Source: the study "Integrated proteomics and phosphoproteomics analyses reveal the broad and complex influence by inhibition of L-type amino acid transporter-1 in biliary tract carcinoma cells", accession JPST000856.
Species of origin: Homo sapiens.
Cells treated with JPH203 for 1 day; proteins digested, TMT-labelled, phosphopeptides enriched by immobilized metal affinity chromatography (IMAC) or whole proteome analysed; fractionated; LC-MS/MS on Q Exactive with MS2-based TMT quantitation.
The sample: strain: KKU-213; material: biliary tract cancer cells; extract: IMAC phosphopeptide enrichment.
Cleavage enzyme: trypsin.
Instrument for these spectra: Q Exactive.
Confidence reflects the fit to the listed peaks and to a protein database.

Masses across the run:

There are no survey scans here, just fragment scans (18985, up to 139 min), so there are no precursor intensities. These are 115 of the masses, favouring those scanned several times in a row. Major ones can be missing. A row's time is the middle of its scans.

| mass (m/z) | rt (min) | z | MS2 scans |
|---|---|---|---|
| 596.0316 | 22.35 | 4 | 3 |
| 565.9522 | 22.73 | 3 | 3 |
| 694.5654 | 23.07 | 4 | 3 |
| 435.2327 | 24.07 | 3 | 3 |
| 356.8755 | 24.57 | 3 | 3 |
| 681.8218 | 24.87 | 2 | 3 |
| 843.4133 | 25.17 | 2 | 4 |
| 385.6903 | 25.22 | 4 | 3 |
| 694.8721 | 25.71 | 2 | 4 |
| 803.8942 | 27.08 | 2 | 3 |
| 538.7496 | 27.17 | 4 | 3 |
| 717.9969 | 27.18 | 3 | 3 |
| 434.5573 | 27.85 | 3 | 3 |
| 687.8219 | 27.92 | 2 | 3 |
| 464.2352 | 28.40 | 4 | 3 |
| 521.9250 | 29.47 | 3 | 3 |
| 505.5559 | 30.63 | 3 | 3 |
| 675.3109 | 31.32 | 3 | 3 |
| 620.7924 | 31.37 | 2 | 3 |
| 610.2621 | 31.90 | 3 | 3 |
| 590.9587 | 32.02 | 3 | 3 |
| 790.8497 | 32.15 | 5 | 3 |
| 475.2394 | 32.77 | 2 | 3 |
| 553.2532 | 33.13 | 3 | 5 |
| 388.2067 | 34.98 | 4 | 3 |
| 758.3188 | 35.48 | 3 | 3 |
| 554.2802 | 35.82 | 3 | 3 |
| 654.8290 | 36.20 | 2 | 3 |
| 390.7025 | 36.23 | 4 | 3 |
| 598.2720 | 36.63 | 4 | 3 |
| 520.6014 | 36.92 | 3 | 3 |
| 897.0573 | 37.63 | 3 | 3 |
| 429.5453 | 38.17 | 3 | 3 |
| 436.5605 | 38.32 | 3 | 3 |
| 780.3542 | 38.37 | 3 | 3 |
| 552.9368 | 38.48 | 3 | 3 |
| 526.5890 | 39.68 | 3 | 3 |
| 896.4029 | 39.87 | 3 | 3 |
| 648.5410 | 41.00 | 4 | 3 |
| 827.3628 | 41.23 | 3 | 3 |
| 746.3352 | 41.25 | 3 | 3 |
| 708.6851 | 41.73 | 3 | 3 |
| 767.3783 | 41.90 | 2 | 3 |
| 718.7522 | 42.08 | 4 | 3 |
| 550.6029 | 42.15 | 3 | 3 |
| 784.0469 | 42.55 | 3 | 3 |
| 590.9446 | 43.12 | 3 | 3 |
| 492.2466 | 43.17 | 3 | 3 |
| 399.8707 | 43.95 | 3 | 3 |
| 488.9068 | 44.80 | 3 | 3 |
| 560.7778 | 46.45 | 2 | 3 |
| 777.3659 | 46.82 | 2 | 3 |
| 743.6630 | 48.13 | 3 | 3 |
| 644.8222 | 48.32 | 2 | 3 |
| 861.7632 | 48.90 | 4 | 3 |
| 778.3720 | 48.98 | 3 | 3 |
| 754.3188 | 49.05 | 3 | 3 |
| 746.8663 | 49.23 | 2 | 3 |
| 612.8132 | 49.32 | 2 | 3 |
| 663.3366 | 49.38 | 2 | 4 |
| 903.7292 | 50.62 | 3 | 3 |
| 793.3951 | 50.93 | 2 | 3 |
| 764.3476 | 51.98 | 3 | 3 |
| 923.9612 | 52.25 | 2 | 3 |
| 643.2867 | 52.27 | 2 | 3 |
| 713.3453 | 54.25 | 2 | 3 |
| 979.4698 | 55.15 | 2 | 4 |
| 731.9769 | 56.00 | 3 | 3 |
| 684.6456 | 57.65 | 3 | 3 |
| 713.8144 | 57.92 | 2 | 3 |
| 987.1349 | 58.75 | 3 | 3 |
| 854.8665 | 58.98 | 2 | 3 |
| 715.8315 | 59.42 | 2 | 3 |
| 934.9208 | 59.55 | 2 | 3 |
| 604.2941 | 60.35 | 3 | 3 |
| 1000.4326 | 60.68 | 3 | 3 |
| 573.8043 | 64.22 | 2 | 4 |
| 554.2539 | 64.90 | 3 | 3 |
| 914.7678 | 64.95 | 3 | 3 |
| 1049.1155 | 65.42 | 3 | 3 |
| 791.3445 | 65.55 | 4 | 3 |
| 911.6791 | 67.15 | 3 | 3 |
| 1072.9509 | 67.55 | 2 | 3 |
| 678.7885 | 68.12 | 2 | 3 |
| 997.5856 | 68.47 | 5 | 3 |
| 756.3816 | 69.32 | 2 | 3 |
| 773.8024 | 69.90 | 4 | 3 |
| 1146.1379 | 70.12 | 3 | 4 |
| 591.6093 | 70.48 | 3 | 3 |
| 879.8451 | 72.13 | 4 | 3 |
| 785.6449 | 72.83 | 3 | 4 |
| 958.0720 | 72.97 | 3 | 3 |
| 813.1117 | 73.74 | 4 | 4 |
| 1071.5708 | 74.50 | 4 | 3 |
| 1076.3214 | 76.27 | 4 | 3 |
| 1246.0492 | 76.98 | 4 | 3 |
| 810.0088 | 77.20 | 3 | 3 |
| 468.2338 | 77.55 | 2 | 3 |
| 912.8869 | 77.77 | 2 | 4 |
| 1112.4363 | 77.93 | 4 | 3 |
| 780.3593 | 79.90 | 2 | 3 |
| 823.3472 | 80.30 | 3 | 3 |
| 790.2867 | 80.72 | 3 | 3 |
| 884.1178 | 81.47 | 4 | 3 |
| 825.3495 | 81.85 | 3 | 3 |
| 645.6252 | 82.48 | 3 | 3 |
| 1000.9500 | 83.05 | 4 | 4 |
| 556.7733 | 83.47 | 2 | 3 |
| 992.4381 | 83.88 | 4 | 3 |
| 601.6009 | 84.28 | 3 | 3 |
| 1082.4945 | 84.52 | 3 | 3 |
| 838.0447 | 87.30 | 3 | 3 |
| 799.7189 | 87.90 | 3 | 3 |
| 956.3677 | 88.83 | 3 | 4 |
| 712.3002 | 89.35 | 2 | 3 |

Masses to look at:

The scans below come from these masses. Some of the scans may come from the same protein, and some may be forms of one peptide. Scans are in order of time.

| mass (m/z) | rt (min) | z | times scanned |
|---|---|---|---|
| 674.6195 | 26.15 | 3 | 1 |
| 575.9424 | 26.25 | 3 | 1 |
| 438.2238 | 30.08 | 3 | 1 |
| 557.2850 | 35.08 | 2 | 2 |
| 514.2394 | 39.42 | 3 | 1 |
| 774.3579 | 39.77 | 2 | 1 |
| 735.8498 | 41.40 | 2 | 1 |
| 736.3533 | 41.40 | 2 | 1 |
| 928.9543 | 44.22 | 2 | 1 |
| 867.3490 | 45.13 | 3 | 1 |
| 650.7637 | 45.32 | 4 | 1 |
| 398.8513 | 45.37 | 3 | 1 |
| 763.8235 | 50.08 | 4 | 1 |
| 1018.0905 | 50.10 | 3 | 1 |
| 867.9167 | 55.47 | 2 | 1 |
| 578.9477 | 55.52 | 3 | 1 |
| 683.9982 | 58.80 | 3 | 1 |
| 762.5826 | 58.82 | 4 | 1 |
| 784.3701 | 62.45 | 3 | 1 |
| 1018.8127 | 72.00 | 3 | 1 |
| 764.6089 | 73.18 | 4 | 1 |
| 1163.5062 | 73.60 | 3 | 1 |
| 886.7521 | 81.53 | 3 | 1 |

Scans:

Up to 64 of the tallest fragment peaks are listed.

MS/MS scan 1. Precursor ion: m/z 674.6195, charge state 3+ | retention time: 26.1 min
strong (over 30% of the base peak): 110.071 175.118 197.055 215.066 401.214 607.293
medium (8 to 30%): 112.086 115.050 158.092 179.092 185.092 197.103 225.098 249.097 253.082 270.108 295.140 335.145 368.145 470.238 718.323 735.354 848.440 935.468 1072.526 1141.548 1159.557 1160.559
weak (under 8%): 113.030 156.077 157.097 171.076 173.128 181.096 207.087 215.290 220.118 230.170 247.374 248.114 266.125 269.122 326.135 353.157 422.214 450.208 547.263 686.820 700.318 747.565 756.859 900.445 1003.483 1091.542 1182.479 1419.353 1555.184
Fragment ions: no assignments
Best match: not identified

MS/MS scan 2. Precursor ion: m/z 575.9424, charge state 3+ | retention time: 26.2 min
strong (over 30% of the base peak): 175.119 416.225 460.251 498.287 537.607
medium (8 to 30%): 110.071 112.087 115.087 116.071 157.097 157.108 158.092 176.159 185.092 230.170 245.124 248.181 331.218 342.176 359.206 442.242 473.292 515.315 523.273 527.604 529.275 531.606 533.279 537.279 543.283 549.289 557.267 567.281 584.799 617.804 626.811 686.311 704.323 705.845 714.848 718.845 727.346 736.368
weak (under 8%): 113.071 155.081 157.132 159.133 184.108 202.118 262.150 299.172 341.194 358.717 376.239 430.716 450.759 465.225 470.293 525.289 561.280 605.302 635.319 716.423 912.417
Fragment ions: 175.119 = y1 | 262.150 = y2 | 460.251 = y4 | 704.323 = y6 | 430.716 = y7^2 | 359.206 = b1 | 515.315 = b2 | 157.108 = y1-H2O | 158.092 = y1-NH3 | 245.124 = y2-NH3 | 341.194 = y3-H2O | 342.176 = y3-NH3 | 442.242 = y4-H2O | 557.267 = y5-H2O | 686.311 = y6-H2O | 465.225 = y8-H3PO4^2 | 498.287 = b2-NH3 | 584.799 = b8-H3PO4^2 | 635.319 = b9-H3PO4^2 | 331.218 = a1 | 543.283 = prec-H3PO4^3 | 157.097 = internal PS-CO | 185.092 = internal PS | 112.087 = Imm-R-NH3 | 230.170 = cleaved tag
Best match: (tmt)-ERPSS(ph)REDTPSR, probability 85%; alternatively (tmt)-ERPS(ph)SREDTPSR, probability 10%

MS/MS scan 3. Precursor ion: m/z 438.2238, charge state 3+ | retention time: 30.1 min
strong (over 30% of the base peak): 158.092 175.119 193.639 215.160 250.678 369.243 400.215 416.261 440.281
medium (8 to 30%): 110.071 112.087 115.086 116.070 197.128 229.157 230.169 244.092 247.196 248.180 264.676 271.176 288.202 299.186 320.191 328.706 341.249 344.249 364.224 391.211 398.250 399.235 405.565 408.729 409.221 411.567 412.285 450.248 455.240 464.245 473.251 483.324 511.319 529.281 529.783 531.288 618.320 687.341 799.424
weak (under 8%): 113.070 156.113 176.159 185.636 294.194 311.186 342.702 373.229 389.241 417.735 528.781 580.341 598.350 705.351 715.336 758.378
Fragment ions: 175.119 = y1 | 288.202 = y2 | 416.261 = y3 | 531.288 = y4 | 618.320 = y5 | 193.639 = b1^2 | 229.157 = b2^2 | 264.676 = b3^2 | 158.092 = y1-NH3 | 271.176 = y2-NH3 | 398.250 = y3-H2O | 399.235 = y3-NH3 | 687.341 = y6-H3PO4 | 758.378 = y7-H3PO4 | 440.281 = b2-NH3 | 511.319 = b3-NH3 | 299.186 = b4-H3PO4^2 | 342.702 = b5-H3PO4^2 | 799.424 = b6-H3PO4 | 400.215 = b6-H3PO4^2 | 464.245 = b7-H3PO4^2 | 405.565 = prec-H3PO4^3 | 244.092 = internal DQ | 112.087 = Imm-R-NH3 | 230.169 = cleaved tag
Best match: (tmt)-RAAS(ph)SDQLR, probability 98%

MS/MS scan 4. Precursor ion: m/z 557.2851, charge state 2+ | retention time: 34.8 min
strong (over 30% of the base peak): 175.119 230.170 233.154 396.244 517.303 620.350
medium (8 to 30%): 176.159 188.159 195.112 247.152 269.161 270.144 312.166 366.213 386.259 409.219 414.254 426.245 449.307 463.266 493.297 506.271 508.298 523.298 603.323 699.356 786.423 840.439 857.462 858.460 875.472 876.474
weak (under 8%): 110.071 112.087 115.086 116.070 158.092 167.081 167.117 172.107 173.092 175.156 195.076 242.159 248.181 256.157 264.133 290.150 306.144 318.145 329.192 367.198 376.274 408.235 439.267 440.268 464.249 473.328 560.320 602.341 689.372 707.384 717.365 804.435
Fragment ions: 175.119 = y1 | 329.192 = y3 | 426.245 = y4 | 523.298 = y5 | 620.350 = y6 | 158.092 = y1-NH3 | 312.166 = y3-NH3 | 408.235 = y4-H2O | 409.219 = y4-NH3 | 506.271 = y5-NH3 | 603.323 = y6-NH3 | 689.372 = y7-H3PO4 | 396.244 = b2-H3PO4 | 493.297 = b3-H3PO4 | 508.298 = prec-H3PO4^2 | 112.087 = Imm-R-NH3 | 230.170 = cleaved tag
Best match: (tmt)-PS(ph)PPPPGR, probability 99%

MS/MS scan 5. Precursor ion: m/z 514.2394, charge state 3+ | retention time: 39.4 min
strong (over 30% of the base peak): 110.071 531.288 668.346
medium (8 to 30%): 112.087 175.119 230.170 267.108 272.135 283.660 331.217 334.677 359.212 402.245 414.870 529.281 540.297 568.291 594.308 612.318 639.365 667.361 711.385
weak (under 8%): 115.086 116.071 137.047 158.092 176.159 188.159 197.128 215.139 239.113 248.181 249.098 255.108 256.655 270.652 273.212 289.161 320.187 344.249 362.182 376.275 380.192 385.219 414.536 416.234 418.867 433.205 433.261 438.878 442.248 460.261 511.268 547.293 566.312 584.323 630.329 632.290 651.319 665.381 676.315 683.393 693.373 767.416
Fragment ions: 175.119 = y1 | 289.161 = y2 | 402.245 = y3 | 531.288 = y4 | 668.346 = y5 | 334.677 = y5^2 | 767.416 = y6 | 359.212 = b1 | 460.261 = b2 | 158.092 = y1-NH3 | 272.135 = y2-NH3 | 385.219 = y3-NH3 | 651.319 = y5-NH3 | 442.248 = b2-H2O | 529.281 = b3-H3PO4 | 676.315 = b4-H3PO4 | 331.217 = a1 | 239.113 = internal HE-CO | 249.098 = internal HE-H2O | 267.108 = internal HE | 362.182 = internal HEL-H2O | 380.192 = internal HEL | 110.071 = Imm-H | 112.087 = Imm-R-NH3 | 230.170 = cleaved tag
Best match: (tmt)-ETS(ph)M(ox)VHELNR, probability 95%; alternatively (tmt)-ET(ph)SM(ox)VHELNR, probability 5%

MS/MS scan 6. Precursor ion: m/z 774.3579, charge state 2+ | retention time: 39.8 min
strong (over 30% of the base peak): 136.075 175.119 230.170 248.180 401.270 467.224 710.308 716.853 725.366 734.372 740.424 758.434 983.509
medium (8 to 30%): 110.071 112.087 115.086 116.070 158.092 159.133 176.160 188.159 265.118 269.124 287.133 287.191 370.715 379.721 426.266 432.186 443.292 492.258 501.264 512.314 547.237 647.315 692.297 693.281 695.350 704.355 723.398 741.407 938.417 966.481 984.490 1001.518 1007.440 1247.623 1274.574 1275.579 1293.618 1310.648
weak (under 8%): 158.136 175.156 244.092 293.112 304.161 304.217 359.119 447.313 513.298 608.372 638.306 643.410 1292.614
Fragment ions: 175.119 = y1 | 304.161 = y2 | 467.224 = y3 | 710.308 = y5 | 938.417 = y7 | 287.191 = b1 | 443.292 = b2 | 158.092 = y1-NH3 | 287.133 = y2-NH3 | 692.297 = y5-H2O | 693.281 = y5-NH3 | 1007.440 = y8-H3PO4 | 426.266 = b2-NH3 | 512.314 = b3-H3PO4 | 740.424 = b5-H3PO4 | 370.715 = b5-H3PO4^2 | 983.509 = b7-H3PO4 | 492.258 = b7-H3PO4^2 | 638.306 = b9-H3PO4^2 | 725.366 = prec-H3PO4^2 | 244.092 = internal DQ | 265.118 = internal YE-CO | 293.112 = internal YE | 359.119 = internal DQD | 112.087 = Imm-R-NH3 | 136.075 = Imm-Y | 230.170 = cleaved tag
Best match: (tmt)-GRS(ph)IDQDYER, probability 99%

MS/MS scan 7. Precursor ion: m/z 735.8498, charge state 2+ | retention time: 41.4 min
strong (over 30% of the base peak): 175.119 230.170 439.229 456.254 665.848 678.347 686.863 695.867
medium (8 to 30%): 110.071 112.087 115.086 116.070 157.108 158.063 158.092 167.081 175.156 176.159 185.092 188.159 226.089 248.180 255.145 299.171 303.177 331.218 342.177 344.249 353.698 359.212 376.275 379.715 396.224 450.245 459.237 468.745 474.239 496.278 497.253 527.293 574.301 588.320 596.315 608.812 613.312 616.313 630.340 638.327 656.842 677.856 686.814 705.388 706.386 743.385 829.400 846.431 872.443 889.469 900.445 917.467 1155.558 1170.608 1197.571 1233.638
Fragment ions: 175.119 = y1 | 456.254 = y4 | 527.293 = y5 | 359.212 = b1 | 474.239 = b2 | 630.340 = b3 | 157.108 = y1-H2O | 158.092 = y1-NH3 | 342.177 = y3-NH3 | 439.229 = y4-NH3 | 255.145 = y5-H2O^2 | 596.315 = y6-H3PO4 | 743.385 = y7-H3PO4 | 450.245 = y8-H3PO4^2 | 613.312 = b3-NH3 | 846.431 = b5-H3PO4 | 917.467 = b6-H3PO4 | 459.237 = b6-H3PO4^2 | 331.218 = a1 | 686.863 = prec-H3PO4^2 | 112.087 = Imm-R-NH3 | 230.170 = cleaved tag
Best match: (tmt)-EDRFS(ph)APPSR, probability 99%

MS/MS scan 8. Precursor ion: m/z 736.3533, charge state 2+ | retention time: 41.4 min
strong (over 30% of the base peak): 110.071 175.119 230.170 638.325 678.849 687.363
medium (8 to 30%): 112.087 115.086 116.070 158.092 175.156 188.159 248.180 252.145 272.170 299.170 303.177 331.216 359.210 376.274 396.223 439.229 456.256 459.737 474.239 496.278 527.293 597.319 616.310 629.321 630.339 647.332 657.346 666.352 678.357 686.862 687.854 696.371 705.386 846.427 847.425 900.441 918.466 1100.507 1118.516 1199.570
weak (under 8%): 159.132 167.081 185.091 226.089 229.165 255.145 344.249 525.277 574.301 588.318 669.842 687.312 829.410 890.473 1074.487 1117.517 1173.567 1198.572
Fragment ions: 175.119 = y1 | 456.256 = y4 | 527.293 = y5 | 359.210 = b1 | 474.239 = b2 | 630.339 = b3 | 158.092 = y1-NH3 | 439.229 = y4-NH3 | 255.145 = y5-H2O^2 | 846.427 = b5-H3PO4 | 331.216 = a1 | 686.862 = prec-H3PO4^2 | 112.087 = Imm-R-NH3 | 230.170 = cleaved tag | 687.363 = prec-H3PO4^2 13C | 847.425 = b5-H3PO4 13C
Best match: (tmt)-EDRFS(ph)APPSR selected as M+1, probability 98%

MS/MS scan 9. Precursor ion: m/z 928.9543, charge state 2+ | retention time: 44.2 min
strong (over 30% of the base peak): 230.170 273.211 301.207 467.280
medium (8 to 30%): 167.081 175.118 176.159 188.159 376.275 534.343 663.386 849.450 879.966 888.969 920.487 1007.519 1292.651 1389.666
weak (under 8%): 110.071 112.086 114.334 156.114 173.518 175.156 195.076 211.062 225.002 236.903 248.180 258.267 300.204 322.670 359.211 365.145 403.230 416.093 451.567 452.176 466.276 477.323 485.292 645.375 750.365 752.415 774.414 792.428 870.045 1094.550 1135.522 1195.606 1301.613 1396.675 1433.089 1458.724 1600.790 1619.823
Fragment ions: 376.275 = y1 | 477.323 = y2 | 534.343 = y3 | 663.386 = y4 | 792.428 = y5 | 849.450 = y6 | 920.487 = y7 | 1007.519 = y8 | 1094.550 = y9 | 1195.606 = y10 | 1292.651 = y11 | 301.207 = b1 | 645.375 = y4-H2O | 774.414 = y5-H2O | 1458.724 = y13-H3PO4 | 467.280 = b3-H3PO4 | 752.415 = b6-H3PO4 | 273.211 = a1 | 879.966 = prec-H3PO4^2 | 230.170 = cleaved tag
Best match: (tmt)-APS(ph)PTSSAGEEGTK(tmt), probability 98%

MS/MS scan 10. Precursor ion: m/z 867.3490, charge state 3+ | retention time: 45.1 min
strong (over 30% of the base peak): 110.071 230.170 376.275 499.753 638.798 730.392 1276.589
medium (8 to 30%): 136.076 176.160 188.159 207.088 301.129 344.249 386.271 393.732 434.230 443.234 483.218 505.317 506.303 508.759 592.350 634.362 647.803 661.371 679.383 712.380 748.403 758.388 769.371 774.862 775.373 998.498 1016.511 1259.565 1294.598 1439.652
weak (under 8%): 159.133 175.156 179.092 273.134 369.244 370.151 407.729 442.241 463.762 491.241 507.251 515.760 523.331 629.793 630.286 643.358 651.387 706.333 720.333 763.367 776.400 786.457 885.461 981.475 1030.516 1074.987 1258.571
Fragment ions: 376.275 = y1 | 505.317 = y2 | 592.350 = y3 | 679.383 = y4 | 386.271 = b1 | 523.331 = b2 | 651.387 = b3 | 407.729 = b4^2 | 661.371 = y4-H2O | 748.403 = y5-H3PO4 | 885.461 = y6-H3PO4 | 443.234 = y6-H3PO4^2 | 483.218 = y6-H2O^2 | 506.303 = b2-NH3 | 634.362 = b3-NH3 | 442.241 = b5-H3PO4^2 | 998.498 = b6-H3PO4 | 499.753 = b6-H3PO4^2 | 1276.589 = b8-H3PO4 | 638.798 = b8-H3PO4^2 | 110.071 = Imm-H | 136.076 = Imm-Y | 230.170 = cleaved tag
Best match: (tmt)-RHQYS(ph)DYDY(ph)HS(ph)SSEK(tmt), probability 50%; alternatively (tmt)-RHQYS(ph)DYDY(ph)HSS(ph)SEK(tmt), probability 25%; alternatively (tmt)-RHQYS(ph)DYDYHS(ph)S(ph)SEK(tmt), probability 20%

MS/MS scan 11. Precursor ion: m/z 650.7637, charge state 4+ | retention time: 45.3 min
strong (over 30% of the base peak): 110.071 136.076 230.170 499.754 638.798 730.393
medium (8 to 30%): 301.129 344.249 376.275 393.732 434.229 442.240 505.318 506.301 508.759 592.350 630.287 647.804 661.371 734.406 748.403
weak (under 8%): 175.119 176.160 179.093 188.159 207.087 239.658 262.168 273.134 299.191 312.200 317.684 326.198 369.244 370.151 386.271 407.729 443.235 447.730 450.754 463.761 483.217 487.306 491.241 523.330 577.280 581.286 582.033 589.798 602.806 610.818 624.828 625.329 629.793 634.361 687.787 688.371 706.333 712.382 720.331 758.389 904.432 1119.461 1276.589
Fragment ions: 376.275 = y1 | 505.318 = y2 | 592.350 = y3 | 386.271 = b1 | 523.330 = b2 | 262.168 = b2^2 | 326.198 = b3^2 | 407.729 = b4^2 | 687.787 = b8^2 | 487.306 = y2-H2O | 661.371 = y4-H3PO4 | 483.217 = y6-H3PO4^2 | 506.301 = b2-NH3 | 634.361 = b3-NH3 | 317.684 = b3-NH3^2 | 442.240 = b5-H3PO4^2 | 499.754 = b6-H3PO4^2 | 581.286 = b7-H3PO4^2 | 1276.589 = b8-H3PO4 | 638.798 = b8-H3PO4^2 | 720.331 = b9-H3PO4^2 | 273.134 = internal YH-CO | 301.129 = internal YH | 110.071 = Imm-H | 136.076 = Imm-Y | 230.170 = cleaved tag
Best match: (tmt)-RHQYS(ph)DYDYHS(ph)S(ph)SEK(tmt), probability 65%; alternatively (tmt)-RHQYS(ph)DYDY(ph)HSS(ph)SEK(tmt), probability 25%; alternatively (tmt)-RHQYS(ph)DYDY(ph)HS(ph)SSEK(tmt), probability 5%

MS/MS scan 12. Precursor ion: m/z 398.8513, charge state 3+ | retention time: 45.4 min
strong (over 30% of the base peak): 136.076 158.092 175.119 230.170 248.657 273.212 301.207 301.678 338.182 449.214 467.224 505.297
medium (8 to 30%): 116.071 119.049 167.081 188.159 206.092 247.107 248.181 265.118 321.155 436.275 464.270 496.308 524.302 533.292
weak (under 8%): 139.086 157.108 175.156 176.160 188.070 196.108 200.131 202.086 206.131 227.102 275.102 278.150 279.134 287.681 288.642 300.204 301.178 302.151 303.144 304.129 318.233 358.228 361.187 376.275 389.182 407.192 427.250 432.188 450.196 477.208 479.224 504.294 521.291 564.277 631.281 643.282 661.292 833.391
Fragment ions: 175.119 = y1 | 338.182 = y2 | 467.224 = y3 | 564.277 = y4 | 301.207 = b1 | 464.270 = b2 | 157.108 = y1-H2O | 158.092 = y1-NH3 | 321.155 = y2-NH3 | 449.214 = y3-H2O | 450.196 = y3-NH3 | 533.292 = b3-H3PO4 | 273.212 = a1 | 436.275 = a2 | 227.102 = internal PE | 136.076 = Imm-Y | 230.170 = cleaved tag
Best match: (tmt)-AYS(ph)PEYR, probability 99%

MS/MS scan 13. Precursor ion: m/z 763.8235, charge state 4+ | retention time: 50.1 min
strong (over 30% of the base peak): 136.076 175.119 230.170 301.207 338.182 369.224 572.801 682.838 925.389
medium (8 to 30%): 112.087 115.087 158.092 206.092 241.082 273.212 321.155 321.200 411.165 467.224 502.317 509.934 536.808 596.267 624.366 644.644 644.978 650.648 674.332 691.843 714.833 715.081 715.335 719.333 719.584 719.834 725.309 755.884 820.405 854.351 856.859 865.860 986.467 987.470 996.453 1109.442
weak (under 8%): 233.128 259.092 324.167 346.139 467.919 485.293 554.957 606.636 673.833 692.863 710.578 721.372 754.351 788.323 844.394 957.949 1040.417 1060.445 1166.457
Fragment ions: 175.119 = y1 | 338.182 = y2 | 467.224 = y3 | 596.267 = y4 | 725.309 = y5 | 854.351 = y6 | 925.389 = y7 | 1040.417 = y8 | 301.207 = b1 | 485.293 = b3 | 321.200 = b4^2 | 572.801 = b8^2 | 467.919 = b10^3 | 158.092 = y1-NH3 | 321.155 = y2-NH3 | 1109.442 = y9-H3PO4 | 1166.457 = y10-H3PO4 | 624.366 = b4-NH3 | 692.863 = b10-NH3^2 | 721.372 = b11-NH3^2 | 273.212 = a1 | 241.082 = internal EE-H2O | 259.092 = internal EE | 112.087 = Imm-R-NH3 | 136.076 = Imm-Y | 230.170 = cleaved tag
Best match: (tmt)-APSRPYQDTRGS(ph)YGS(ph)DAEEEEYR, probability 40%; alternatively (tmt)-APSRPYQDT(ph)RGSYGS(ph)DAEEEEYR, probability 30%; alternatively (tmt)-APSRPYQDTRGSY(ph)GS(ph)DAEEEEYR, probability 15%; alternatively (tmt)-APSRPYQDTRGS(ph)Y(ph)GSDAEEEEYR, probability 5%

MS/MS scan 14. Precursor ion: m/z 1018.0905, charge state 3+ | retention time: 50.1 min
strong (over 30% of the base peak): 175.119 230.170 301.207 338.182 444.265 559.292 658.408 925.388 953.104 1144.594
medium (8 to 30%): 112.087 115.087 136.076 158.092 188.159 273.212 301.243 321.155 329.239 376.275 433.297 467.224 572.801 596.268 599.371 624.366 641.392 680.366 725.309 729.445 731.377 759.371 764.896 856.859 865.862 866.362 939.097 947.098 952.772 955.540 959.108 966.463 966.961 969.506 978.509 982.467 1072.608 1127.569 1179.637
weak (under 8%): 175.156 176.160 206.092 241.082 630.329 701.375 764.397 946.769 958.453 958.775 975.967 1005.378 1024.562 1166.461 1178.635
Fragment ions: 175.119 = y1 | 338.182 = y2 | 467.224 = y3 | 596.268 = y4 | 725.309 = y5 | 925.388 = y7 | 301.207 = b1 | 641.392 = b4 | 1144.594 = b8 | 572.801 = b8^2 | 701.375 = b10^2 | 158.092 = y1-NH3 | 321.155 = y2-NH3 | 1166.461 = y10-H3PO4 | 624.366 = b4-NH3 | 1127.569 = b8-NH3 | 764.397 = b12-H3PO4^2 | 273.212 = a1 | 112.087 = Imm-R-NH3 | 136.076 = Imm-Y | 230.170 = cleaved tag | 764.896 = b12-H3PO4^2 13C
Best match: (tmt)-APSRPYQDTRGS(ph)YGS(ph)DAEEEEYR, probability 65%; alternatively (tmt)-APSRPYQDTRGS(ph)Y(ph)GSDAEEEEYR, probability 20%; alternatively (tmt)-APSRPYQDT(ph)RGSYGS(ph)DAEEEEYR, probability 10%; alternatively (tmt)-APSRPYQDTRGSY(ph)GS(ph)DAEEEEYR, probability 5%

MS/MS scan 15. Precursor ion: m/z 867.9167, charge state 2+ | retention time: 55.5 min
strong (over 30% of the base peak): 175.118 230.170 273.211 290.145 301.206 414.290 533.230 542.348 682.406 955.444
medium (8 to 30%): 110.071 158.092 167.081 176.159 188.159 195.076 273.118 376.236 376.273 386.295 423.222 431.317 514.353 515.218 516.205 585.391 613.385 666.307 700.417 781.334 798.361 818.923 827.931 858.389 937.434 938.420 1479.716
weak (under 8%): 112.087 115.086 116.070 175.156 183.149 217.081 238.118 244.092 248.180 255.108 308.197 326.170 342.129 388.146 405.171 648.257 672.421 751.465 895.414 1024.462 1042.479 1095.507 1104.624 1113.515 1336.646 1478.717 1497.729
Fragment ions: 175.118 = y1 | 290.145 = y2 | 405.171 = y3 | 533.230 = y4 | 648.257 = y5 | 858.389 = y7 | 955.444 = y8 | 301.206 = b1 | 414.290 = b2 | 542.348 = b3 | 613.385 = b4 | 158.092 = y1-NH3 | 273.118 = y2-NH3 | 388.146 = y3-NH3 | 515.218 = y4-H2O | 516.205 = y4-NH3 | 937.434 = y8-H2O | 938.420 = y8-NH3 | 1024.462 = y9-H3PO4 | 1095.507 = y10-H3PO4 | 1336.646 = y12-H3PO4 | 682.406 = b5-H3PO4 | 1104.624 = b9-H3PO4 | 273.211 = a1 | 386.295 = a2 | 514.353 = a3 | 585.391 = a4 | 818.923 = prec-H3PO4^2 | 244.092 = internal DQ | 308.197 = internal PPL | 326.170 = internal PLD | 423.222 = internal PPLD | 666.307 = internal PPLDQD | 112.087 = Imm-R-NH3 | 230.170 = cleaved tag
Best match: (tmt)-ALQAS(ph)PPLDQDDR, probability 99%

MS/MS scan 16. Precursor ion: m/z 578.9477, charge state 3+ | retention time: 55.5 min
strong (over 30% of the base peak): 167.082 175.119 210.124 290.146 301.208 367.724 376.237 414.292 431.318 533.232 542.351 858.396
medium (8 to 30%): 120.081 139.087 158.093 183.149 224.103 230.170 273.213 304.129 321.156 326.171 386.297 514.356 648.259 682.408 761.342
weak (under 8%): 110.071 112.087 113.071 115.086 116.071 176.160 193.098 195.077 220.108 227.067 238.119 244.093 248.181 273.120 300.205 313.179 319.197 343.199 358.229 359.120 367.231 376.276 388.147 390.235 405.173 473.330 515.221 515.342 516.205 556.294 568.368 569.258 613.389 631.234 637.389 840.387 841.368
The same neutral mass as scan 15, at another charge and at about the same time. Recurring here: that scan's b3, b4, y1, y2, y3, y4, y5 and y7.
Fragment ions: 175.119 = y1 | 290.146 = y2 | 405.173 = y3 | 533.232 = y4 | 648.259 = y5 | 761.342 = y6 | 858.396 = y7 | 301.208 = b1 | 414.292 = b2 | 542.351 = b3 | 613.389 = b4 | 158.093 = y1-NH3 | 273.120 = y2-NH3 | 388.147 = y3-NH3 | 515.221 = y4-H2O | 516.205 = y4-NH3 | 631.234 = y5-NH3 | 840.387 = y7-H2O | 841.368 = y7-NH3 | 682.408 = b5-H3PO4 | 273.213 = a1 | 386.297 = a2 | 514.356 = a3 | 244.093 = internal DQ | 326.171 = internal PLD | 359.120 = internal DQD | 569.258 = internal PLDQD | 112.087 = Imm-R-NH3 | 230.170 = cleaved tag
Best match: (tmt)-ALQAS(ph)PPLDQDDR, probability 99%

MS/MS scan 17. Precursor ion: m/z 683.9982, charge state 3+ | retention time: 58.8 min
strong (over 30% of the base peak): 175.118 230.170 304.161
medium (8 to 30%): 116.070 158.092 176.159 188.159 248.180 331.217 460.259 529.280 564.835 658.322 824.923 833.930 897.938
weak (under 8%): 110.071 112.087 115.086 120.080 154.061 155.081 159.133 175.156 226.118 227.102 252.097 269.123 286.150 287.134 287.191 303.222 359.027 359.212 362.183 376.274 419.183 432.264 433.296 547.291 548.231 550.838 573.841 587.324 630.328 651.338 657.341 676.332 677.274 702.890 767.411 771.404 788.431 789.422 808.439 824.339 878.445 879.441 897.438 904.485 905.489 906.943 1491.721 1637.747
Fragment ions: 175.118 = y1 | 304.161 = y2 | 419.183 = y3 | 548.231 = y4 | 677.274 = y5 | 824.339 = y6 | 331.217 = b1 | 460.259 = b2 | 158.092 = y1-NH3 | 286.150 = y2-H2O | 287.134 = y2-NH3 | 529.280 = b3-H3PO4 | 658.322 = b4-H3PO4 | 771.404 = b5-H3PO4 | 564.835 = b6-H3PO4^2 | 702.890 = b8-H3PO4^2 | 767.411 = b9-H3PO4^2 | 824.923 = b10-H3PO4^2 | 303.222 = a1 | 432.264 = a2 | 651.338 = prec-H3PO4^3 | 112.087 = Imm-R-NH3 | 120.080 = Imm-F | 230.170 = cleaved tag
Best match: (tmt)-TES(ph)ELK(tmt)FEEDER, probability 99%

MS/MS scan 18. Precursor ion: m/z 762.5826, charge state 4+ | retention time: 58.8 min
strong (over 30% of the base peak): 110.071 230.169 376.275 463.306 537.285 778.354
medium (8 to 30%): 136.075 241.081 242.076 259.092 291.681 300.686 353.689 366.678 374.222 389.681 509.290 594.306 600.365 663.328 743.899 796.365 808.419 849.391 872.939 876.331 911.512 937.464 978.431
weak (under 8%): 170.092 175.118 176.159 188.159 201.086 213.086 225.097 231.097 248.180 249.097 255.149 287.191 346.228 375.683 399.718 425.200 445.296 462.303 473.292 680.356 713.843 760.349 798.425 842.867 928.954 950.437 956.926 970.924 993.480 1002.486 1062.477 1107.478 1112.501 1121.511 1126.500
Fragment ions: 376.275 = y1 | 463.306 = y2 | 600.365 = y3 | 300.686 = y3^2 | 287.191 = b1 | 374.222 = b2 | 537.285 = b3 | 594.306 = b4 | 876.331 = b6 | 445.296 = y2-H2O | 291.681 = y3-H2O^2 | 798.425 = y5-H3PO4 | 399.718 = y5-H3PO4^2 | 911.512 = y6-H3PO4 | 743.899 = y10-H3PO4^2 | 808.419 = y11-H3PO4^2 | 872.939 = y12-H3PO4^2 | 937.464 = y13-H3PO4^2 | 663.328 = b5-H3PO4 | 778.354 = b6-H3PO4 | 849.391 = b7-H3PO4 | 978.431 = b8-H3PO4 | 1107.478 = b9-H3PO4 | 842.867 = b13-H3PO4^2 | 970.924 = b15-H3PO4^2 | 346.228 = a2 | 509.290 = a3 | 201.086 = internal AE | 225.097 = internal HS | 231.097 = internal EE-CO | 241.081 = internal EE-H2O | 259.092 = internal EE | 110.071 = Imm-H | 136.075 = Imm-Y | 230.169 = cleaved tag
Best match: (tmt)-GSYGS(ph)DAEEEEYRQQLS(ph)EHSK(tmt), probability 99%

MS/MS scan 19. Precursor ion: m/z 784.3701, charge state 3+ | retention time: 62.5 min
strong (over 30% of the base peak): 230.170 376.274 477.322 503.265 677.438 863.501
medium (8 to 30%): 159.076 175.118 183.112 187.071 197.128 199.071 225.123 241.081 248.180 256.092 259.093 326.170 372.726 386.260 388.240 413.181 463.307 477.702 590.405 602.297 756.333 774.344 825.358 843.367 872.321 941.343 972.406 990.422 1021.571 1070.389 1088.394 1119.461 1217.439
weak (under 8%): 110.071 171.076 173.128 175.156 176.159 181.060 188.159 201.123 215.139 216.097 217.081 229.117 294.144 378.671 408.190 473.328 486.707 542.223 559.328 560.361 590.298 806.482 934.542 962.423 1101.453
Fragment ions: 376.274 = y1 | 477.322 = y2 | 590.405 = y3 | 677.438 = y4 | 806.482 = y5 | 863.501 = y6 | 934.542 = y7 | 1021.571 = y8 | 388.240 = b2 | 503.265 = b3 | 872.321 = b6 | 1088.394 = b8 | 1217.439 = b9 | 774.344 = b6-H3PO4 | 941.343 = b7-H2O | 990.422 = b8-H3PO4 | 1070.389 = b8-H2O | 1119.461 = b9-H3PO4 | 159.076 = internal SA | 173.128 = internal LS-CO | 183.112 = internal LS-H2O | 187.071 = internal GE | 197.128 = internal IT-H2O | 199.071 = internal TN(deam)-H2O | 201.123 = internal LS | 215.139 = internal IT | 216.097 = internal SAG | 217.081 = internal TN(deam) | 241.081 = internal EE-H2O | 259.093 = internal EE | 230.170 = cleaved tag
Best match: (tmt)-GTN(deam)S(ph)SDSEELSAGESITK(tmt), probability 90%

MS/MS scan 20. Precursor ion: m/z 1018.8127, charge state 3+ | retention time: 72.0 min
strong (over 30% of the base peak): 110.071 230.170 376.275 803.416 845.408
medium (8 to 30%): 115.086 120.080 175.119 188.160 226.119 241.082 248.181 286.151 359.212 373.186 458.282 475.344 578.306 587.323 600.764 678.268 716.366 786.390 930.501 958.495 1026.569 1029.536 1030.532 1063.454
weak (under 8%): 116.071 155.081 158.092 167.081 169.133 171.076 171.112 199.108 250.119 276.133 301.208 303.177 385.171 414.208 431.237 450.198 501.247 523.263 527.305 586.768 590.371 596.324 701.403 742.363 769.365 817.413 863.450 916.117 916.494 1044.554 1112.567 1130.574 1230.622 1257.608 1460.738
Fragment ions: 175.119 = y1 | 303.177 = y2 | 431.237 = y3 | 578.306 = y4 | 803.416 = y6 | 916.494 = y7 | 1044.554 = y8 | 1230.622 = y10 | 359.212 = b1 | 458.282 = b2 | 587.323 = b3 | 716.366 = b4 | 845.408 = b5 | 958.495 = b6 | 1029.536 = b7 | 1130.574 = b8 | 158.092 = y1-NH3 | 286.151 = y2-NH3 | 414.208 = y3-NH3 | 786.390 = y6-NH3 | 1112.567 = b8-H2O | 817.413 = a5 | 930.501 = a6 | 171.112 = internal PT-CO | 199.108 = internal PT | 226.119 = internal PQ | 276.133 = internal QF | 373.186 = internal PQF | 385.171 = internal PTGE | 501.247 = internal PQFQ | 120.080 = Imm-F | 230.170 = cleaved tag | 1030.532 = b7 13C
Best match: (tmt)-EVEEELATSGGQS(ph)PTGEQIPQFQQR, probability 70%; alternatively (tmt)-EVEEELATSGGQSPT(ph)GEQIPQFQQR, probability 20%; alternatively (tmt)-EVEEELATS(ph)GGQSPTGEQIPQFQQR, probability 10%

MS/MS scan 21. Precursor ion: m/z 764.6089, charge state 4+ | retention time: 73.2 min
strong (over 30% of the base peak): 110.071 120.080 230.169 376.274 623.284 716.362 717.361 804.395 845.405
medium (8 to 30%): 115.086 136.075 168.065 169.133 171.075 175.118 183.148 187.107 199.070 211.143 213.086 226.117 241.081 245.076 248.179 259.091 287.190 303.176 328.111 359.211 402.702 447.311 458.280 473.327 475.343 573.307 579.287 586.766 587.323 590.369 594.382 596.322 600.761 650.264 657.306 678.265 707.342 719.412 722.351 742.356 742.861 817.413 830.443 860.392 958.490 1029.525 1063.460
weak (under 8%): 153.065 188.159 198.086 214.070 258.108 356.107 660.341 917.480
Fragment ions: 175.118 = y1 | 303.176 = y2 | 579.287 = y4 | 707.342 = y5 | 804.395 = y6 | 402.702 = y6^2 | 917.480 = y7 | 359.211 = b1 | 458.280 = b2 | 587.323 = b3 | 716.362 = b4 | 845.405 = b5 | 958.490 = b6 | 1029.525 = b7 | 817.413 = a5 | 120.080 = Imm-F | 230.169 = cleaved tag
Best match: (tmt)-EVEEELAT(ph)SGGQSPTGEQIPQFQ(deam)QR, probability 75%; alternatively (tmt)-EVEEELAT(ph)SGGQSPTGEQIPQFQQ(deam)R, probability 10%

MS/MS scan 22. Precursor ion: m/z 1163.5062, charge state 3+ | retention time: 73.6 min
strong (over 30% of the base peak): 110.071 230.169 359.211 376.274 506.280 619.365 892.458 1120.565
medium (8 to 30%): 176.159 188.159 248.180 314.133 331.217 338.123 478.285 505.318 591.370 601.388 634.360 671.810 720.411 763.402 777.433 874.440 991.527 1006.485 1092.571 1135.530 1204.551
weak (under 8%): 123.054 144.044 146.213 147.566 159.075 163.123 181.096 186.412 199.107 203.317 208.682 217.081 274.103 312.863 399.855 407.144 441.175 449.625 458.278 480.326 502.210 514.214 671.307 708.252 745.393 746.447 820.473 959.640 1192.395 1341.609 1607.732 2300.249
Fragment ions: no assignments
Best match: no reliable match

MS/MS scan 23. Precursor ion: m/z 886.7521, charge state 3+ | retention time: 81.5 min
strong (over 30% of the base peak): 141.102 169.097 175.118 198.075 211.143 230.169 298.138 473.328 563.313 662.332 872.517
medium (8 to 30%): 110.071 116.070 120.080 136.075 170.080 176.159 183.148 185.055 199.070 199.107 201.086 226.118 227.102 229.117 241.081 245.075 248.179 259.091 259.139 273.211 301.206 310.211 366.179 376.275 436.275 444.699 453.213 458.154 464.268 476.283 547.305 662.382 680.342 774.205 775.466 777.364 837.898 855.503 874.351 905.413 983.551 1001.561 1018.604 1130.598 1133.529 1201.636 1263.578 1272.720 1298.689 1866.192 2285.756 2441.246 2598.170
Fragment ions: 175.118 = y1 | 476.283 = y4 | 563.313 = y5 | 662.382 = y6 | 775.466 = y7 | 872.517 = y8 | 1001.561 = y9 | 1130.598 = y10 | 1201.636 = y11 | 1298.689 = y12 | 301.206 = b1 | 464.268 = b2 | 874.351 = b5 | 259.139 = y2-NH3 | 983.551 = y9-H2O | 547.305 = b3-H3PO4 | 662.332 = b4-H3PO4 | 905.413 = b6-H3PO4 | 1133.529 = b8-H3PO4 | 273.211 = a1 | 436.275 = a2 | 298.138 = internal EPA | 310.211 = internal PLV | 136.075 = Imm-Y | 230.169 = cleaved tag
Best match: (tmt)-AYT(ph)DNELDEPAEEPLVSSITR, probability 99%

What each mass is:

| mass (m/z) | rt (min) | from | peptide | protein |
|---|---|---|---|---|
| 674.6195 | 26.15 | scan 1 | unlabelled | - |
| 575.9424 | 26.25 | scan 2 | (tmt)-ERPSS(ph)REDTPSR (site uncertain) | TJP2 |
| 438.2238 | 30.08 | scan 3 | (tmt)-RAAS(ph)SDQLR | TJP2 |
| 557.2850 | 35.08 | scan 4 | (tmt)-PS(ph)PPPPGR | SAAL1 |
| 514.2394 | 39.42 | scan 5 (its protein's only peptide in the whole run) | (tmt)-ETS(ph)M(ox)VHELNR (site uncertain) | SEC61A1 (rests on one peptide) |
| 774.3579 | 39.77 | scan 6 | (tmt)-GRS(ph)IDQDYER | TJP2 |
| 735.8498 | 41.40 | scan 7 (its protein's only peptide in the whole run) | (tmt)-EDRFS(ph)APPSR | YLPM1 (rests on one peptide) |
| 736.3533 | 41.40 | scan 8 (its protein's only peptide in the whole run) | (tmt)-EDRFS(ph)APPSR selected as M+1 | YLPM1 (rests on one peptide) |
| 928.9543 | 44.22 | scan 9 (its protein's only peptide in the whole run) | (tmt)-APS(ph)PTSSAGEEGTK(tmt) | MTCL2 (rests on one peptide) |
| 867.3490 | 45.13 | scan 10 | (tmt)-RHQYS(ph)DYDY(ph)HS(ph)SSEK(tmt) (site uncertain) | TJP2 |
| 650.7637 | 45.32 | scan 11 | (tmt)-RHQYS(ph)DYDYHS(ph)S(ph)SEK(tmt) (site uncertain) | TJP2 |
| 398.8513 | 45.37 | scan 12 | (tmt)-AYS(ph)PEYR | TJP2 |
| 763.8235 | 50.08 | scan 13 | (tmt)-APSRPYQDTRGS(ph)YGS(ph)DAEEEEYR (site uncertain) | TJP2 |
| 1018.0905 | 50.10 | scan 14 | (tmt)-APSRPYQDTRGS(ph)YGS(ph)DAEEEEYR (site uncertain) | TJP2 |
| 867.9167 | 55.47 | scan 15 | (tmt)-ALQAS(ph)PPLDQDDR | TJP2 |
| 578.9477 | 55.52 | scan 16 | (tmt)-ALQAS(ph)PPLDQDDR | TJP2 |
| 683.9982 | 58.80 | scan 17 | (tmt)-TES(ph)ELK(tmt)FEEDER | MACF1 |
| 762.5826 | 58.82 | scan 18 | (tmt)-GSYGS(ph)DAEEEEYRQQLS(ph)EHSK(tmt) | TJP2 |
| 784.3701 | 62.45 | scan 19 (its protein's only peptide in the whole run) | (tmt)-GTN(deam)S(ph)SDSEELSAGESITK(tmt) | ARID4B (rests on one peptide) |
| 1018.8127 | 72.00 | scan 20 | (tmt)-EVEEELATSGGQS(ph)PTGEQIPQFQQR (site uncertain) | MACF1 |
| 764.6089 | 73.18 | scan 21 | (tmt)-EVEEELAT(ph)SGGQSPTGEQIPQFQ(deam)QR (uncertain) | MACF1 |
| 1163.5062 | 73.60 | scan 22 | unlabelled | - |
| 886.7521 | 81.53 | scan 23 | (tmt)-AYT(ph)DNELDEPAEEPLVSSITR | TJP2 |

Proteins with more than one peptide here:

- Scans 2, 3, 6, 10, 11, 12, 13, 14, 15, 16, 18 and 23: 9 peptides of Tight junction protein 2 (TJP2, Q9UDY2). These scans cover residues 126-138, 242-251, 264-270, 420-434, 437-448, 931-951, 975-983 and 1145-1175 of its 1190 residues.
- Scans 17, 20 and 21: 2 peptides of Microtubule-actin cross-linking factor 1, isoforms 6/7 (MACF1, O94854). These scans cover residues 315-326 and 1707-1731 of its 3515 residues.